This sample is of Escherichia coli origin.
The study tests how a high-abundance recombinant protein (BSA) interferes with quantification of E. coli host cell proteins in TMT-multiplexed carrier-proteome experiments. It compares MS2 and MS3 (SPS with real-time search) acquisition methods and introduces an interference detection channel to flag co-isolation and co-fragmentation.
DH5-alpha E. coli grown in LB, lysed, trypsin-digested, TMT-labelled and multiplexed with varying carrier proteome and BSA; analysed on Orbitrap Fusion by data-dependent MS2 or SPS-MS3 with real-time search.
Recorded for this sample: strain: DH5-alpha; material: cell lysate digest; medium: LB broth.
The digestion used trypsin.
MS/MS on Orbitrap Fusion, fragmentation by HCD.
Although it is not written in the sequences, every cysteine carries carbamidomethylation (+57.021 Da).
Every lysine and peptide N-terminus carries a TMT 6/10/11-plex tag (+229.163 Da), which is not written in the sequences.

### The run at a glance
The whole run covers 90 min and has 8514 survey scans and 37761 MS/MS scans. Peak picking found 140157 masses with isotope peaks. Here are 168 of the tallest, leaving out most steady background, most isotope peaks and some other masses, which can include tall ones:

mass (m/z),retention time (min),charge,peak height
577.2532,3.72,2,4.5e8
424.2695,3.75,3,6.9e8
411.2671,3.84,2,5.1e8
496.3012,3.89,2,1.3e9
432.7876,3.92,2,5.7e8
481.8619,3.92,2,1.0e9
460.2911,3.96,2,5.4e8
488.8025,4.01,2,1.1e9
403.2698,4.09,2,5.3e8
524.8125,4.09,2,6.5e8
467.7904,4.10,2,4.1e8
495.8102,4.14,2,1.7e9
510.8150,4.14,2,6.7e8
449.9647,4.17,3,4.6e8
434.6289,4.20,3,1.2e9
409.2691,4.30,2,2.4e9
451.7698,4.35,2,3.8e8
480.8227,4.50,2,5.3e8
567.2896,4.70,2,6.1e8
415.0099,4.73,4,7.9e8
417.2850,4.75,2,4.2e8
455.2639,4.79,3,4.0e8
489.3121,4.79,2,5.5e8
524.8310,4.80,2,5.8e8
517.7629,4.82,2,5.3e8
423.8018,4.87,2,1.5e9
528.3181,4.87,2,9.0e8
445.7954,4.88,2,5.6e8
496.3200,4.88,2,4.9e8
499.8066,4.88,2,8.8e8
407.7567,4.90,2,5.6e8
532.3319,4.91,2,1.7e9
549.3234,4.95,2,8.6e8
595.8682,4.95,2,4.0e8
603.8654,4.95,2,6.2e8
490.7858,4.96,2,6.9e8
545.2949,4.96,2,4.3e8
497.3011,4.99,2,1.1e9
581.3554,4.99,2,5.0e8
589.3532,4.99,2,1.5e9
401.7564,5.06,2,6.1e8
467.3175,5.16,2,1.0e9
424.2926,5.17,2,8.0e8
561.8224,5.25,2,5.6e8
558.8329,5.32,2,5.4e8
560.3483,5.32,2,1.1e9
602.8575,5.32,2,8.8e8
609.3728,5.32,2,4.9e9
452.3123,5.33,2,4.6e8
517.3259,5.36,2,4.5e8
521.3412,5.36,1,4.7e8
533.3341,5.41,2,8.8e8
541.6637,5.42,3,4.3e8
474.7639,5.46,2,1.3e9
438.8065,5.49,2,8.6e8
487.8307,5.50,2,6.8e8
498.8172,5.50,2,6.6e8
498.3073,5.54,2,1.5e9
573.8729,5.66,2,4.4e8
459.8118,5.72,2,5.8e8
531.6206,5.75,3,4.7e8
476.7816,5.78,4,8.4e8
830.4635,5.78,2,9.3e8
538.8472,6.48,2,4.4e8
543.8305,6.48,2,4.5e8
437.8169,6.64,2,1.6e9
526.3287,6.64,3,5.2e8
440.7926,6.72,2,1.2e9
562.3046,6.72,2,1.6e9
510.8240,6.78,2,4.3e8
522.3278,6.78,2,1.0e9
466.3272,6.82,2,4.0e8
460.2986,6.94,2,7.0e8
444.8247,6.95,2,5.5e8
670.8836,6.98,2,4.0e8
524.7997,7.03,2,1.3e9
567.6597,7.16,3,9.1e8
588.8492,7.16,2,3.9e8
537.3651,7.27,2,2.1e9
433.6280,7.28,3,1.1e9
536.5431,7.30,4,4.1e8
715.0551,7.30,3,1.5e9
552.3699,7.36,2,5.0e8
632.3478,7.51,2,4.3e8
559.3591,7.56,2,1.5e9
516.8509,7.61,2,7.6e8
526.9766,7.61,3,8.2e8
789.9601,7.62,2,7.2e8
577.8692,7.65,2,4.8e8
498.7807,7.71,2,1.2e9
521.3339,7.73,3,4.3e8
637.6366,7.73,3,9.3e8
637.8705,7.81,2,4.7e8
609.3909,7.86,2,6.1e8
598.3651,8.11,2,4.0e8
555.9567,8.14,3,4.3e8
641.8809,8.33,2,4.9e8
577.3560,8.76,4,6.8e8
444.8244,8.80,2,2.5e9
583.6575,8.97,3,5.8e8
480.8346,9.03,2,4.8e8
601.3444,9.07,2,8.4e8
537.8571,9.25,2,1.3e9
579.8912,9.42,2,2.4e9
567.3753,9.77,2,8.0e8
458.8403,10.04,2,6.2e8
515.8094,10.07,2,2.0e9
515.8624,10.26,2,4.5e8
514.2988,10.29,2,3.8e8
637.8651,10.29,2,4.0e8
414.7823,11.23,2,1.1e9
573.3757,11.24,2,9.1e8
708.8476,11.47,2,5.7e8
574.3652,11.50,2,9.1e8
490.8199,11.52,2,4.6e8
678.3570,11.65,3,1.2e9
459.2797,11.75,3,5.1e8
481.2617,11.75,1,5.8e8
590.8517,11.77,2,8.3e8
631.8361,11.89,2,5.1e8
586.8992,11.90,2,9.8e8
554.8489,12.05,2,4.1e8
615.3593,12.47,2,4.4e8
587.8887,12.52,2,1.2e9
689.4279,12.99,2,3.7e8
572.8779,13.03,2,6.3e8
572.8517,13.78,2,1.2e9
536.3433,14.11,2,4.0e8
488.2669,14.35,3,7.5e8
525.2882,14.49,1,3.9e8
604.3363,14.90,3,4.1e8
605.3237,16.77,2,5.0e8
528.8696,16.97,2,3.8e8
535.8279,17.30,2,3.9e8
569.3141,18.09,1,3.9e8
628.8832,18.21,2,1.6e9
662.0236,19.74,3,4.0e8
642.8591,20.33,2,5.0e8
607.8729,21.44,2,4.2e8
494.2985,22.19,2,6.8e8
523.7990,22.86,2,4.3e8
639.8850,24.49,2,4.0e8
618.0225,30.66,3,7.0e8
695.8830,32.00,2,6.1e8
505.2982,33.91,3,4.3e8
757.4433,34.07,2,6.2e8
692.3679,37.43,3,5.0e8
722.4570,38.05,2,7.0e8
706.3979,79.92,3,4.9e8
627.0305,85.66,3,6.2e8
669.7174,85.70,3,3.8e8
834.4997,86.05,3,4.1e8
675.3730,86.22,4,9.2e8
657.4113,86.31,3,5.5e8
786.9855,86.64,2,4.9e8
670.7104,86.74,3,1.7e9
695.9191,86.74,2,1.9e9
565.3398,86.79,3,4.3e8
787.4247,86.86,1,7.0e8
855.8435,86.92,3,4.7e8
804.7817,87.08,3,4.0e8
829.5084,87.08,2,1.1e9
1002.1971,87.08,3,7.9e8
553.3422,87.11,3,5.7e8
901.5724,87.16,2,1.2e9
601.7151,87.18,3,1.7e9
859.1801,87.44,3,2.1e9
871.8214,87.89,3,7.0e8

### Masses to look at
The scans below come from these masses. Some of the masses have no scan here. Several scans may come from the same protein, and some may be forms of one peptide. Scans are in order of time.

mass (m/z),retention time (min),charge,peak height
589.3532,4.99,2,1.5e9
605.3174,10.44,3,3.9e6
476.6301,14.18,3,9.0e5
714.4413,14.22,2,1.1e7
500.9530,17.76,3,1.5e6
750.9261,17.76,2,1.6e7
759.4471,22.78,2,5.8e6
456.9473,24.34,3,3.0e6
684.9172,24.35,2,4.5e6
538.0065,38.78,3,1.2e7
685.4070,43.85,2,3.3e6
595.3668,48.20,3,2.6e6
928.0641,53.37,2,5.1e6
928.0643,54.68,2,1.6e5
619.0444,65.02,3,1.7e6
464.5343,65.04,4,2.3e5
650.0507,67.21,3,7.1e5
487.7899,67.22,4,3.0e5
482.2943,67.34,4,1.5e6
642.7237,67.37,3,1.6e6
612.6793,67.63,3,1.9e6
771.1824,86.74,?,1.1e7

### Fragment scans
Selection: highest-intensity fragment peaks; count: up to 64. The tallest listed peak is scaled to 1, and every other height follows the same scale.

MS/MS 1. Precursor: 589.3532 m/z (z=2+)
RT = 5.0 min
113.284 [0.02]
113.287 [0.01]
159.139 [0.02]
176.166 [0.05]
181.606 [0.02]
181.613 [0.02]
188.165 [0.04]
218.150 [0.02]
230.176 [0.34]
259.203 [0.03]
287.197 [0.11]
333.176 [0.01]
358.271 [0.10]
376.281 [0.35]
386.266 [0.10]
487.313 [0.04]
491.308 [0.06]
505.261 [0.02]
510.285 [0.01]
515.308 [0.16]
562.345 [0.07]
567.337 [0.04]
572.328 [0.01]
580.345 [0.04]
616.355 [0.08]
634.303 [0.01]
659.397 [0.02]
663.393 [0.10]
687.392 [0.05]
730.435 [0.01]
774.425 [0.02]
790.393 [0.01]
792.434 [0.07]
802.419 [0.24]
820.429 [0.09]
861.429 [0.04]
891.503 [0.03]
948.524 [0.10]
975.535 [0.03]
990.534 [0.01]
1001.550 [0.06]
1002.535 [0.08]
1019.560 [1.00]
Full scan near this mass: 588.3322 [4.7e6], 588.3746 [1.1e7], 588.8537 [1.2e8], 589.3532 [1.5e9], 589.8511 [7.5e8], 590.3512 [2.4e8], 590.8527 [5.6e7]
Ion assignments: 259.203 a1; 287.197 b1; 358.271 a2; 376.281 y1; 386.266 b2; 487.313 a3; 491.308 y2; 515.308 b3; 562.345 y3; 580.345 precursor-H2O++; 616.355 b4; 659.397 a5; 663.393 y4; 687.392 b5; 774.425 y5-H2O; 792.434 y5; 802.419 b6; 891.503 y6
First choice: GVETADK
Conf.: firm, 99%

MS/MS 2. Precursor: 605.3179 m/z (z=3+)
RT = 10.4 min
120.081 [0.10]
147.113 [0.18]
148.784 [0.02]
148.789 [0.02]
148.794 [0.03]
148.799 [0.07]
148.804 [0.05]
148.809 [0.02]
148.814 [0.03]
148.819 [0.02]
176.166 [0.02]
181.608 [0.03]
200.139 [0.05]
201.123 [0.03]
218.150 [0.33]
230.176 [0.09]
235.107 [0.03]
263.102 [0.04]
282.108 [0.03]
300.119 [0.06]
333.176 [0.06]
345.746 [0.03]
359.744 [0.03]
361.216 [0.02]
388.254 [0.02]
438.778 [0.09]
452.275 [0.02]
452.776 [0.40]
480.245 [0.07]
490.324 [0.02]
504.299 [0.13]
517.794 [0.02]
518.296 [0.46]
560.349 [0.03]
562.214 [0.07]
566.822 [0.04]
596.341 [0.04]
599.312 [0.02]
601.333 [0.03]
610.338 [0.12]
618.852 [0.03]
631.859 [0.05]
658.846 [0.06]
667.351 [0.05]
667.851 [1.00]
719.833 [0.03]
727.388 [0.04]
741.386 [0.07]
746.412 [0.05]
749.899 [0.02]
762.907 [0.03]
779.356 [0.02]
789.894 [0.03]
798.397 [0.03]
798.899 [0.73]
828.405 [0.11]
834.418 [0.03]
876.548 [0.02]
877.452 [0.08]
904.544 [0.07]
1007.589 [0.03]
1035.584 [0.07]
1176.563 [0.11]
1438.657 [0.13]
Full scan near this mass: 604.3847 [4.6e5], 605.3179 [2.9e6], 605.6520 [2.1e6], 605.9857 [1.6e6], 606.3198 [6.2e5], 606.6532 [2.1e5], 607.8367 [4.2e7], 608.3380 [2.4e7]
Ion assignments: none
First choice: no confident match

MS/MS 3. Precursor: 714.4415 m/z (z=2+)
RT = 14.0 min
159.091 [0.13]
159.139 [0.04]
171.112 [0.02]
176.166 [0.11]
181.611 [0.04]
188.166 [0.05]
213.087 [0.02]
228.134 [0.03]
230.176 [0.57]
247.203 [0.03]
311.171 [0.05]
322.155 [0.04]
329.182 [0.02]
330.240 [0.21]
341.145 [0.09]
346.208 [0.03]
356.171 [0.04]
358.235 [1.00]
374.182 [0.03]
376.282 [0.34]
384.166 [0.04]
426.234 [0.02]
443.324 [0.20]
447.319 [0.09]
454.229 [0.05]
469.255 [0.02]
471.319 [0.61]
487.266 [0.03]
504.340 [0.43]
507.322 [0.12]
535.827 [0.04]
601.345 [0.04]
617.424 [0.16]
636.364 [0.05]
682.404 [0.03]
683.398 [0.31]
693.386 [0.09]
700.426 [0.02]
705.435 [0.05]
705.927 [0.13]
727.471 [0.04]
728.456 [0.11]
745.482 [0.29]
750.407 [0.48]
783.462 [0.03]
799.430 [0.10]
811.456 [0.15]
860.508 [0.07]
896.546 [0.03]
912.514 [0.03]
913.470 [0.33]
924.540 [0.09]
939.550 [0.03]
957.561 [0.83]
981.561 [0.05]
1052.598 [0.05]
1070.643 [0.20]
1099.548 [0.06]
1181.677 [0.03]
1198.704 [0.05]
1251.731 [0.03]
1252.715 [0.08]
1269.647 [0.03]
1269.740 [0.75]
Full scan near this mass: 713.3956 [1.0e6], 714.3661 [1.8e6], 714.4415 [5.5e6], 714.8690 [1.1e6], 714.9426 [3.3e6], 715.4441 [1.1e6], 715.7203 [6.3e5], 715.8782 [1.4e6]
Ion assignments: 171.112 int(IG); 213.087 int(PD); 330.240 a1; 341.145 int(PDQ); 358.235 b1; 376.282 y1; 443.324 a2; 447.319 y2; 454.229 int(LPDQ); 471.319 b2; 504.340 y3; 535.827 y8++; 617.424 y4; 683.398 b4; 705.435 precursor-H2O++; 705.927 precursor-NH3++; 728.456 y5-NH3; 745.482 y5; 783.462 a5; 811.456 b5; 860.508 y6; 896.546 a6; 924.540 b6; 939.550 y7-H2O; 957.561 y7; 981.561 b7; 1052.598 b8; 1070.643 y8
First choice: QLPDQIGAK
Conf.: firm, 99%

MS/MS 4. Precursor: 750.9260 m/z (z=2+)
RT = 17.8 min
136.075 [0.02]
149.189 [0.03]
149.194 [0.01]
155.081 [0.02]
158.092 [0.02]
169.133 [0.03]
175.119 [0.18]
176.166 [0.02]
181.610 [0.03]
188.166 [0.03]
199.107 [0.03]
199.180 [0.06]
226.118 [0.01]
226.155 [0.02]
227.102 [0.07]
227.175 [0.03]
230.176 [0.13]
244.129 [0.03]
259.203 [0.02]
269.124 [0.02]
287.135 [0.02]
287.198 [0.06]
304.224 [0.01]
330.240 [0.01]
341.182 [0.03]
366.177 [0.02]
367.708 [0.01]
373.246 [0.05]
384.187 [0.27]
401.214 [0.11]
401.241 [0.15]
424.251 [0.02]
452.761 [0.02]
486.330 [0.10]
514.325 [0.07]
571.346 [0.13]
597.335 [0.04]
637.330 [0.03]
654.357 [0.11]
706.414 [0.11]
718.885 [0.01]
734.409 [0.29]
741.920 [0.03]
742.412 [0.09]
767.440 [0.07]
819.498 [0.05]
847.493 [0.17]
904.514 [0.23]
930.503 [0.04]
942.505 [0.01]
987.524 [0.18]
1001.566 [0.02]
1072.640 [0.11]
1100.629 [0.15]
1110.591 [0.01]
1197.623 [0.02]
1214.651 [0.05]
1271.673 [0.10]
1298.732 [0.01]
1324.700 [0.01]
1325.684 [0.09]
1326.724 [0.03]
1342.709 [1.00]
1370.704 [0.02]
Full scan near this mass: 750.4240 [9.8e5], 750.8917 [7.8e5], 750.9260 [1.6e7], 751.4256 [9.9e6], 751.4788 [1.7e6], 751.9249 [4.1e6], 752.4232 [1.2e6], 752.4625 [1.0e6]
Ion assignments: 136.075 immonium Y; 155.081 int(GP); 158.092 y1-NH3; 175.119 y1; 199.107 int(PE-CO); 227.102 int(PE); 287.135 y2-NH3; 384.187 y3-NH3; 401.214 y3; 597.335 y5; 637.330 y6-NH3; 654.357 y6; 734.409 b5; 741.920 precursor-H2O++; 742.412 precursor-NH3++; 767.440 y7; 847.493 b6; 904.514 b7; 930.503 y8; 987.524 y9; 1001.566 b8; 1072.640 a9; 1100.629 b9; 1197.623 y11-NH3; 1214.651 y11; 1298.732 a11; 1326.724 b11
First choice: GNIGYIGPVPER
Conf.: firm, 99%

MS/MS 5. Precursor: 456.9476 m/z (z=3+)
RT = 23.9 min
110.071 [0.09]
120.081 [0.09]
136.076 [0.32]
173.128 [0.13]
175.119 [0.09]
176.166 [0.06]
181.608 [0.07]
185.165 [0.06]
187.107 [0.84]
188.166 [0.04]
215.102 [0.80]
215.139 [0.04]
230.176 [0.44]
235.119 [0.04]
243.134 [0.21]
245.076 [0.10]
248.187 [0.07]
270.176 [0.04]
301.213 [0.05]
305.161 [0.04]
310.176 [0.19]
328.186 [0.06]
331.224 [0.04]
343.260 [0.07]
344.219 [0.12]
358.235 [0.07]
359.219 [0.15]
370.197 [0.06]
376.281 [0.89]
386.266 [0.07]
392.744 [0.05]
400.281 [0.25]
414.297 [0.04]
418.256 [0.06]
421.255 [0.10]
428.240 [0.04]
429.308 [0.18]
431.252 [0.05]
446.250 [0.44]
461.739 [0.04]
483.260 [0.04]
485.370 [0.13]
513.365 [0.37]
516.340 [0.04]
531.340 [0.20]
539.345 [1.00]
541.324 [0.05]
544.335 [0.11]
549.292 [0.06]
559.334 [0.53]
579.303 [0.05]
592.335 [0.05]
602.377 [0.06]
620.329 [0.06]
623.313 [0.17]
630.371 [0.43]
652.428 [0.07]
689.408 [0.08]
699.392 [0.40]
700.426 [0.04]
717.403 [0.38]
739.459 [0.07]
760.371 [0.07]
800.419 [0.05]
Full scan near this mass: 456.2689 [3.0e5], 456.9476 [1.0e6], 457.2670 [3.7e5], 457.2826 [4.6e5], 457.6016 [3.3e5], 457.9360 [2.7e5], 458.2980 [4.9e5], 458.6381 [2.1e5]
Ion assignments: 136.076 immonium Y; 270.176 y2++; 331.224 a1; 359.219 b1; 376.281 y1; 418.256 a2; 428.240 b2-H2O; 446.250 b2; 531.340 a3; 539.345 y2; 541.324 b3-H2O; 559.334 b3; 602.377 a4; 630.371 b4; 652.428 y3; 689.408 a5; 699.392 b5-H2O; 717.403 b5; 739.459 y4
First choice: ESLASLYK
Conf.: good, 95%

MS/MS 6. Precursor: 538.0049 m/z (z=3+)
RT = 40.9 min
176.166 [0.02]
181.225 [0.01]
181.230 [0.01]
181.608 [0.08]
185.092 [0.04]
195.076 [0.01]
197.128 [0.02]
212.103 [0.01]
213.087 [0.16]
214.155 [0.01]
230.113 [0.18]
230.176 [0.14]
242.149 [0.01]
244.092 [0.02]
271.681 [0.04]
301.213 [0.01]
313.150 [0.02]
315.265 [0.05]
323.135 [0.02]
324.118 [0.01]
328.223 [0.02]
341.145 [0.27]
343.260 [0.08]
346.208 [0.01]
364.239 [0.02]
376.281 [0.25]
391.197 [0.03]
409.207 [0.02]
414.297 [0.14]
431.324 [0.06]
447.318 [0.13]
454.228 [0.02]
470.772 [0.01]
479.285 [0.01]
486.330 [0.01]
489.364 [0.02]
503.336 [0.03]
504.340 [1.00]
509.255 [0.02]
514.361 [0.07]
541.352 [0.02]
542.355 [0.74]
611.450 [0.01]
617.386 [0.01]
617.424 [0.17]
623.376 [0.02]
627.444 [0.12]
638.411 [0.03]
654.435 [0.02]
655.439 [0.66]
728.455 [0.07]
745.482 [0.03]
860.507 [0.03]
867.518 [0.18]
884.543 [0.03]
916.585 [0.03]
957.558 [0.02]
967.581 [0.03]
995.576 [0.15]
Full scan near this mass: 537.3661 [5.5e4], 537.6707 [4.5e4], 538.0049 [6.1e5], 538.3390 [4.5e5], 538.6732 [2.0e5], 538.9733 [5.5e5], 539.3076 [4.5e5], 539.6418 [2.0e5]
Relative to scan 3, this peptide measures about 184.12 Da heavier. Shared peaks include that scan's y1, y2, y3, y4, y5, y6 and y7. Moved by the same mass: that scan's b1 to 542.355 (b3 here), b2 to 655.439 (b4 here), b4 to 867.518 (b6 here), b5 to 995.576 (b7 here).
Ion assignments: 185.092 int(PD-CO); 213.087 int(PD); 244.092 int(DQ); 315.265 a1; 343.260 b1; 376.281 y1; 414.297 b2; 447.318 y2; 470.772 y7-NH3++; 479.285 y7++; 486.330 y3-H2O; 504.340 y3; 514.361 a3; 542.355 b3; 617.424 y4; 627.444 a4; 638.411 b4-NH3; 655.439 b4; 728.455 y5-NH3; 745.482 y5; 860.507 y6; 867.518 b6; 957.558 y7; 967.581 a7; 995.576 b7
First choice: IAQLPDQIGAK
Conf.: firm, 99%

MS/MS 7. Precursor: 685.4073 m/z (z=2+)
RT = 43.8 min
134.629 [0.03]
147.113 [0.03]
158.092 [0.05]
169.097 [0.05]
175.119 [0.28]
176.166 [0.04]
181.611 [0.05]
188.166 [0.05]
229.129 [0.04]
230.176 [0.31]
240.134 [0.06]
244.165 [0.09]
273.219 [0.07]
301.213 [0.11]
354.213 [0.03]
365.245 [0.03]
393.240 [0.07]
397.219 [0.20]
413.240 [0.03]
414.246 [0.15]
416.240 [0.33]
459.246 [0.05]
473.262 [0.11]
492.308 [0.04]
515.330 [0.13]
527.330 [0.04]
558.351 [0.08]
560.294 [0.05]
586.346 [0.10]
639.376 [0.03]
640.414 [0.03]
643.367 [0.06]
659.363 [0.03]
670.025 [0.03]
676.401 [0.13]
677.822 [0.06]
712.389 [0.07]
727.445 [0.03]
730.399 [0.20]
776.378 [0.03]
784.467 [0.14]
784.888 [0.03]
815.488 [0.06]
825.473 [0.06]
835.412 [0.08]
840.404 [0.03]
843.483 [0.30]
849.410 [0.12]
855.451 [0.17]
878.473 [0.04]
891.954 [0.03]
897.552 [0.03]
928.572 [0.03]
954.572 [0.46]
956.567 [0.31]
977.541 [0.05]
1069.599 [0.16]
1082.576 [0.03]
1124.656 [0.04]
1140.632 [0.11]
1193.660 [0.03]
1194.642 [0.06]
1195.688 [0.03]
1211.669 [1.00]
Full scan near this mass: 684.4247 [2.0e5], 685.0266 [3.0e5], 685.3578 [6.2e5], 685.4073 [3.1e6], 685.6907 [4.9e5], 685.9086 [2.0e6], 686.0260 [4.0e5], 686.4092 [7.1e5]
Ion assignments: 158.092 y1-NH3; 169.097 int(PA); 175.119 y1; 229.129 y2-NH3; 240.134 int(PAA); 397.219 y4-NH3; 414.246 y4; 473.262 b3; 527.330 y5; 586.346 b4; 640.414 y6; 643.367 b5; 676.401 precursor-H2O++; 712.389 b6-H2O; 727.445 y7; 730.399 b6; 784.467 y8; 815.488 a7; 825.473 b7-H2O; 843.483 b7; 897.552 y9; 928.572 a8; 954.572 y10; 956.567 b8; 1069.599 y11; 1124.656 b10; 1195.688 b11
First choice: ADGIGSLLPAAR
Conf.: firm, 99%

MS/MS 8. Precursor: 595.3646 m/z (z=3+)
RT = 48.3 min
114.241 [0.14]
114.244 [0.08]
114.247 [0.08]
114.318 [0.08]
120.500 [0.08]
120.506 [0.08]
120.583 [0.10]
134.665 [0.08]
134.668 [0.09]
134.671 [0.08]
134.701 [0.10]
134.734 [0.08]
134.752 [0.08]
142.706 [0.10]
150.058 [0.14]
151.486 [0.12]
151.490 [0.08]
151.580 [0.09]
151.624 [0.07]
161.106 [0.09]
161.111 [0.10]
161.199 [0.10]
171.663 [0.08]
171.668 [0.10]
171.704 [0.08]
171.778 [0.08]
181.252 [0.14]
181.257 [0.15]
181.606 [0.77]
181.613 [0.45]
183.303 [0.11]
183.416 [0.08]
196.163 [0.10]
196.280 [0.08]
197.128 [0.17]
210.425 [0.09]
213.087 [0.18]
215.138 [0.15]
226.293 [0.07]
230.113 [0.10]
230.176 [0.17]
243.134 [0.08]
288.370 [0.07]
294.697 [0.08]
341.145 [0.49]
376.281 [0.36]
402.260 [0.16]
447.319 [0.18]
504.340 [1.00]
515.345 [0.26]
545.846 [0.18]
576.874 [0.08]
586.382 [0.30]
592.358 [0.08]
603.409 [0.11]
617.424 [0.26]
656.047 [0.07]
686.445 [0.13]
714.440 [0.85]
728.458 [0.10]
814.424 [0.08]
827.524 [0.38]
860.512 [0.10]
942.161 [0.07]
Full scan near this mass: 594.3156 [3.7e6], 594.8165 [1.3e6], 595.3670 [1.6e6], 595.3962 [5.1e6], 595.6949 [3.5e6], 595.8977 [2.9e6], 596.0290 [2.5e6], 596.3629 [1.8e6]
Against scan 6, this peptide measures about 172.08 Da heavier. Shared peaks include that scan's y1, y2, y3, y4 and y6. Moved by the same mass: that scan's b1 to 515.345 (b3 here), b2 to 586.382 (b4 here), b3 to 714.440 (b5 here), b4 to 827.524 (b6 here).
Ion assignments: 376.281 y1; 402.260 b2; 447.319 y2; 504.340 y3; 515.345 b3; 586.382 b4; 617.424 y4; 686.445 a5; 714.440 b5; 728.458 y5-NH3; 827.524 b6; 860.512 y6
First choice: ATIAQLPDQIGAK
Conf.: firm, 99%

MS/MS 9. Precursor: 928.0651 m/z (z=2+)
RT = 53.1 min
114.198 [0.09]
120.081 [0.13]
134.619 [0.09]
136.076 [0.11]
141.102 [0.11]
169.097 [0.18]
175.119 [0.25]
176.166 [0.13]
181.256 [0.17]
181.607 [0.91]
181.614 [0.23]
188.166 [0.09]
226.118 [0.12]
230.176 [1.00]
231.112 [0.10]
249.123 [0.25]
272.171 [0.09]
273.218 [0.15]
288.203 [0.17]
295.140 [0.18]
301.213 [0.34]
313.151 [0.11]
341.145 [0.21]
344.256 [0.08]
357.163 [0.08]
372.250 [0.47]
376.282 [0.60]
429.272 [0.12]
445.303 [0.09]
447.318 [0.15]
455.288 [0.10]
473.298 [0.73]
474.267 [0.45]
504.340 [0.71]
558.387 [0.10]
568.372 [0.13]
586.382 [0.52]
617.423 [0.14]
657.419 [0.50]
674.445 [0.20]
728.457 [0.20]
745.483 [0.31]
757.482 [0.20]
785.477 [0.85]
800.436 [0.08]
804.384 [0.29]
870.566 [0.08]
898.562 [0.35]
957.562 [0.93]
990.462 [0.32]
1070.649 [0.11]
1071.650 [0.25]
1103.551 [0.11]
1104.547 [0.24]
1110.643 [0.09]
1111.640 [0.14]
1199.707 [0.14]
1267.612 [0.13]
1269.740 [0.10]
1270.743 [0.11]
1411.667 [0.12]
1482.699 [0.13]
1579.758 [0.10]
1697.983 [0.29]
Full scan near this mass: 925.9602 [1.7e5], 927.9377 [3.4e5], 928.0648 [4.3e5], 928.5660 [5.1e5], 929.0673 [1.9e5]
Against scan 8, this peptide measures about 71.04 Da heavier. The peaks in common include scan 8's y1, y2, y3 and y4. Moved by the same mass: scan 8's b2 to 473.298 (b3 here), b3 to 586.382 (b4 here), b4 to 657.419 (b5 here), b5 to 785.477 (b6 here), b6 to 898.562 (b7 here).
Ion assignments: 273.218 a1; 301.213 b1; 341.145 int(PDQ); 344.256 a2; 372.250 b2; 376.282 y1; 445.303 a3; 447.318 y2; 455.288 b3-H2O; 473.298 b3; 504.340 y3; 558.387 a4; 568.372 b4-H2O; 586.382 b4; 617.423 y4; 657.419 b5; 728.457 y5-NH3; 745.483 y5; 757.482 a6; 785.477 b6; 870.566 a7; 898.562 b7; 957.562 y7; 1070.649 y8; 1110.643 b9; 1269.740 y10; 1270.743 y10 iso1
First choice: AATIAQLPDQIGAK
Conf.: firm, 99%

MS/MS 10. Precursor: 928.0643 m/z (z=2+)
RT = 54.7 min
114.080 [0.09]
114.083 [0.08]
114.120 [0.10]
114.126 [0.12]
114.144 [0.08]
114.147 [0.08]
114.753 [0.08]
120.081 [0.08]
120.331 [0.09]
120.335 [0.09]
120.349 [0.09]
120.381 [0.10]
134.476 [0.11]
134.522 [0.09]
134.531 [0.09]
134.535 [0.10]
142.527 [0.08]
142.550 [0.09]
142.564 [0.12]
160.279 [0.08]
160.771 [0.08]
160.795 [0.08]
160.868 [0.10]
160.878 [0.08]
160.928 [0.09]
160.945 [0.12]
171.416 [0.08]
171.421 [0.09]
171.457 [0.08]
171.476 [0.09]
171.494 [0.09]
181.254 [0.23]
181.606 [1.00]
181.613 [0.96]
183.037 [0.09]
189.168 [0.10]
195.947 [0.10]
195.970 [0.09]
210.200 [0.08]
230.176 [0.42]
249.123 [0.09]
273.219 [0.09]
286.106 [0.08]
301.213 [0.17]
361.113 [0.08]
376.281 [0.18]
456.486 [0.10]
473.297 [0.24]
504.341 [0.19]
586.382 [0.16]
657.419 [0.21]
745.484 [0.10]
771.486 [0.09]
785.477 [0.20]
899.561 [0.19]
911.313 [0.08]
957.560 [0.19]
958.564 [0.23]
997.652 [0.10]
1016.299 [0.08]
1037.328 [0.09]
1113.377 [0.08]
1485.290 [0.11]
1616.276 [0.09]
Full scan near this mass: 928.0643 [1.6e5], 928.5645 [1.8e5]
The same precursor as scan 9, but 2 min later. Recurring here: that scan's b3, b4, b5, b6, y1, y3, y5 and y7.
Ion assignments: 273.219 a1; 301.213 b1; 376.281 y1; 473.297 b3; 504.341 y3; 586.382 b4; 657.419 b5; 745.484 y5; 785.477 b6; 957.560 y7; 958.564 y7 iso1
First choice: AATIAQLPDQIGAK
Conf.: firm, 99%

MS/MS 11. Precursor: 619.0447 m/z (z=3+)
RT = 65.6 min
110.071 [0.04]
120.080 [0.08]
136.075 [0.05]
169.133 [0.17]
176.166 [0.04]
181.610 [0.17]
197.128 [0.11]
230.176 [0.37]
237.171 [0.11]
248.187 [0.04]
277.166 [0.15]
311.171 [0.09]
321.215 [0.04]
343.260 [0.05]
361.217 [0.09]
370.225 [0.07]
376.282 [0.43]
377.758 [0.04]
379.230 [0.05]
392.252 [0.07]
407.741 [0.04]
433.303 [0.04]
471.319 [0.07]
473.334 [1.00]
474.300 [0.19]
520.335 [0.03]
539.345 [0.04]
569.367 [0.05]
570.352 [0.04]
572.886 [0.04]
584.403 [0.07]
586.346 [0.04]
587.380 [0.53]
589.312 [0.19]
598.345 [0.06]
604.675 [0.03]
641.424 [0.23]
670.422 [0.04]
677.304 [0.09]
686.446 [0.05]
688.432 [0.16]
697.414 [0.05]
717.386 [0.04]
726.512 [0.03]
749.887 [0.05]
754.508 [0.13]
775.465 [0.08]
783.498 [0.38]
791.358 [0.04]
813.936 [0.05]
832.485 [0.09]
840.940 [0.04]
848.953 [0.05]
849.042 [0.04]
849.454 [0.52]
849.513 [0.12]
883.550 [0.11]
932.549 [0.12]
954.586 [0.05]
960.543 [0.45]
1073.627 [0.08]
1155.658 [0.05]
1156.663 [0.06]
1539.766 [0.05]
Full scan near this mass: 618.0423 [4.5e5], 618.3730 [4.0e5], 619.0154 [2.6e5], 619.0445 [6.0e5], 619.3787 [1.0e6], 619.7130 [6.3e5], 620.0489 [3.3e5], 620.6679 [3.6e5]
Ion assignments: 237.171 y2++; 343.260 b1; 376.282 y1; 471.319 b2; 473.334 y2; 569.367 y3-H2O; 570.352 y3-NH3; 584.403 b3; 587.380 y3; 641.424 b4; 726.512 a5; 754.508 b5; 883.550 b6; 954.586 b7; 1155.658 b9; 1156.663 b9 iso1
First choice: LQLGIEASNINPK
Conf.: firm, 99%

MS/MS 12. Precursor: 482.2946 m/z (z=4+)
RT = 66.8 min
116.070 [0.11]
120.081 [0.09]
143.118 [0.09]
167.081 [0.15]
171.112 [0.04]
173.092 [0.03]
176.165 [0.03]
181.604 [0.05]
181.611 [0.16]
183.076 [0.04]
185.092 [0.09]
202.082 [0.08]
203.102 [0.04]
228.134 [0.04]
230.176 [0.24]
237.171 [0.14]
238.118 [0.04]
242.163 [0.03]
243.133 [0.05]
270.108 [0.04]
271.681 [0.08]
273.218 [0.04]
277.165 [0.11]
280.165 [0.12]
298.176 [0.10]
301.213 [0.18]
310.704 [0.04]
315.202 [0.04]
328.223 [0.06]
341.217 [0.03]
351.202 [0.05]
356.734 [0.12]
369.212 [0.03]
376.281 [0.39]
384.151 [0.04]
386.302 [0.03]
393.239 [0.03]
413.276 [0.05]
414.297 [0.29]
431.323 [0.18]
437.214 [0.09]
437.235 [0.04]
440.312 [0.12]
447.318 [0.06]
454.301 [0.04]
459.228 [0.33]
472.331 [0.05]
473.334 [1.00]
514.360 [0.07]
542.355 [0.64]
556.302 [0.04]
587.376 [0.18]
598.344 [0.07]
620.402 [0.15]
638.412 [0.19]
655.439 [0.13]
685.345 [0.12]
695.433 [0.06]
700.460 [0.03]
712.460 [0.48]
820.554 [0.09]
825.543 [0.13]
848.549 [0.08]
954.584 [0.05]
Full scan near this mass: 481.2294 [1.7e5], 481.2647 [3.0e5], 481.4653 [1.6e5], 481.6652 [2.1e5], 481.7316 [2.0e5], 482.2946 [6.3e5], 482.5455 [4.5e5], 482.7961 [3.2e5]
Compared with scan 11, the neutral mass is about 71.04 Da heavier. The peaks in common include that scan's y1, y2, y2++ and y3. Shifted by that mass: that scan's b1 to 414.297 (b2 here), b2 to 542.355 (b3 here), b3 to 655.439 (b4 here), b4 to 712.460 (b5 here), b5 to 825.543 (b6 here).
Ion assignments: 143.118 int(LG-CO); 171.112 int(LG); 237.171 y2++; 273.218 a1; 301.213 b1; 376.281 y1; 386.302 a2; 414.297 b2; 473.334 y2; 514.360 a3; 542.355 b3; 587.376 y3; 638.412 b4-NH3; 655.439 b4; 695.433 b5-NH3; 700.460 y4; 712.460 b5; 825.543 b6; 954.584 b7
First choice: ALQLGIEASNINPK
Conf.: firm, 99%

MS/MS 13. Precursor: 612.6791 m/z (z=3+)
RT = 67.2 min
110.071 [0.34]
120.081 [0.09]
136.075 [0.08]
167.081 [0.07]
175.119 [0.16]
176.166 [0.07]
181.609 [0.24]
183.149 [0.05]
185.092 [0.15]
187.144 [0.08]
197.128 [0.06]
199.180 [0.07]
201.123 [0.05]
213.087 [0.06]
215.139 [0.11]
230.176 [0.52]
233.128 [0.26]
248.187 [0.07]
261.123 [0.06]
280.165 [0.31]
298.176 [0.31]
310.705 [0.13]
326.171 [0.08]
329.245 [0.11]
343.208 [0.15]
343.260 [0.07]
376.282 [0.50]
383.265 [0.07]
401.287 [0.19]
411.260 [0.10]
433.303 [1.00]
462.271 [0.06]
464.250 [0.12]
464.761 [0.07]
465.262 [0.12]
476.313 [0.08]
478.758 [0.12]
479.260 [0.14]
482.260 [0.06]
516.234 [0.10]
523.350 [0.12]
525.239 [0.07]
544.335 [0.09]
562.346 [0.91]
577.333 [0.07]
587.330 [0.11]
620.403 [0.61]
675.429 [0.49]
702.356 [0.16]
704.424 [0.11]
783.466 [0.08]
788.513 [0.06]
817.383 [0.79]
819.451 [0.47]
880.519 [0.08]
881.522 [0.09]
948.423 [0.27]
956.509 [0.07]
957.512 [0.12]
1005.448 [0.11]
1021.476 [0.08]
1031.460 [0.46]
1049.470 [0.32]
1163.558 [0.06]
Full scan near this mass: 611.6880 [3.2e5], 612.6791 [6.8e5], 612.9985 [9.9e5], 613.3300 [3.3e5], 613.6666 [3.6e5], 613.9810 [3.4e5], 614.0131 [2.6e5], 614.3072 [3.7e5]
Ion assignments: 110.071 immonium H; 120.081 immonium F; 136.075 immonium Y; 310.705 y3++; 329.245 b1; 376.282 y1; 476.313 b2; 478.758 b6++; 523.350 y2; 620.403 y3; 704.424 b4; 783.466 y4; 819.451 b5; 880.519 y5; 881.522 y5 iso1; 956.509 b6
First choice: VFLDDHPYPFK
Conf.: firm, 99%

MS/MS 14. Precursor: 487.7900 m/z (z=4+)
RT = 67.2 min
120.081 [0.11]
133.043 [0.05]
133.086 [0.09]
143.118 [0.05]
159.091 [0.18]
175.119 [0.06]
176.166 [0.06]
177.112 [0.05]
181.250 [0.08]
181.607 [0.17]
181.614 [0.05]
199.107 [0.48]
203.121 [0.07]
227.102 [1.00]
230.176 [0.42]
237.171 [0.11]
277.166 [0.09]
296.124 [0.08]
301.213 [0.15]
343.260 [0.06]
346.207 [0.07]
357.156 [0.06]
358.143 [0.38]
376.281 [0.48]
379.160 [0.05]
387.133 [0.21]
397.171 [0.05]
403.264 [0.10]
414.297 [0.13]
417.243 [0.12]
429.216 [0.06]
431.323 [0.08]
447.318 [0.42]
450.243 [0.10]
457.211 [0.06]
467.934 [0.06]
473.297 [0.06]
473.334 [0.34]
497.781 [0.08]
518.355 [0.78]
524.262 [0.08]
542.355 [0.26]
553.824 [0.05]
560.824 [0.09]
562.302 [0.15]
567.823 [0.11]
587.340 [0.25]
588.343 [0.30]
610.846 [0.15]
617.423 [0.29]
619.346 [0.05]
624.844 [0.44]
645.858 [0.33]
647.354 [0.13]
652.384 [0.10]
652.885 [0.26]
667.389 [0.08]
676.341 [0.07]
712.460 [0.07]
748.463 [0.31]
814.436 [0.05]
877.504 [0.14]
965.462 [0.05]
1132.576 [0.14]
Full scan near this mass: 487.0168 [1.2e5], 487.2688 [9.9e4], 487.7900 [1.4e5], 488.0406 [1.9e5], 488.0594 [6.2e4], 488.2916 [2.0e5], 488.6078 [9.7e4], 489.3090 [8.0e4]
Relative to scan 12, this peptide measures about 21.98 Da heavier. The peaks in common include that scan's b1, b2, b3, b5, y1, y2 and y2++.
Ion assignments: 237.171 y2++; 301.213 b1; 376.281 y1; 414.297 b2; 473.334 y2; 542.355 b3; 562.302 y8++; 647.354 y10++; 712.460 b5
First choice: ALQLGIEASNINPK and a sodium ion in place of a proton (+21.982 Da), position not fixed by the fragments
Conf.: good, 90%

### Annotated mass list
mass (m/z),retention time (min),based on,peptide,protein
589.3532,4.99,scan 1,GVETADK,rbsB
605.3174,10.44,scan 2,unassigned,-
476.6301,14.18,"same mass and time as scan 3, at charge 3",QLPDQIGAK,rbsB
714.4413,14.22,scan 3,QLPDQIGAK,rbsB
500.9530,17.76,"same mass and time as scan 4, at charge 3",GNIGYIGPVPER,pepQ
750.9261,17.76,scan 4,GNIGYIGPVPER,pepQ
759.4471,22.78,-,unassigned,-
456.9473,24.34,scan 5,ESLASLYK,pepQ
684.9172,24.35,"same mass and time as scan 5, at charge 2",ESLASLYK,pepQ
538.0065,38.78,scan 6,IAQLPDQIGAK,rbsB
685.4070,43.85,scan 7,ADGIGSLLPAAR,pepQ
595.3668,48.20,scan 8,ATIAQLPDQIGAK,rbsB
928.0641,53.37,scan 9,AATIAQLPDQIGAK,rbsB
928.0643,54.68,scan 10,AATIAQLPDQIGAK,rbsB
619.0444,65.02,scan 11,LQLGIEASNINPK,pepQ
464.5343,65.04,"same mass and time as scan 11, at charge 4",LQLGIEASNINPK,pepQ
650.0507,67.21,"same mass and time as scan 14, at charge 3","ALQLGIEASNINPK, carrying a sodium ion in place of a proton (+21.982 Da) at an undetermined site",pepQ
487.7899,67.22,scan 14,"ALQLGIEASNINPK and a sodium ion in place of a proton (+21.982 Da), position not fixed by the fragments",pepQ
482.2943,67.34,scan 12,ALQLGIEASNINPK,pepQ
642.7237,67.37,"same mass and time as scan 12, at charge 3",ALQLGIEASNINPK,pepQ
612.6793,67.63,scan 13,VFLDDHPYPFK,pepQ
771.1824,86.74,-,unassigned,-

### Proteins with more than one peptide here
- Scans 1, 3, 6, 8, 9 and 10: 5 peptides of Ribose import binding protein RbsB (rbsB, P02925). These scans cover residues 255-275 of its 296 residues.
- Scans 4, 5, 7, 11, 12, 13 and 14: 6 peptides of Xaa-Pro dipeptidase (pepQ, Q8X8I1). These scans cover residues 2-9, 41-51 and 112-149 of its 443 residues.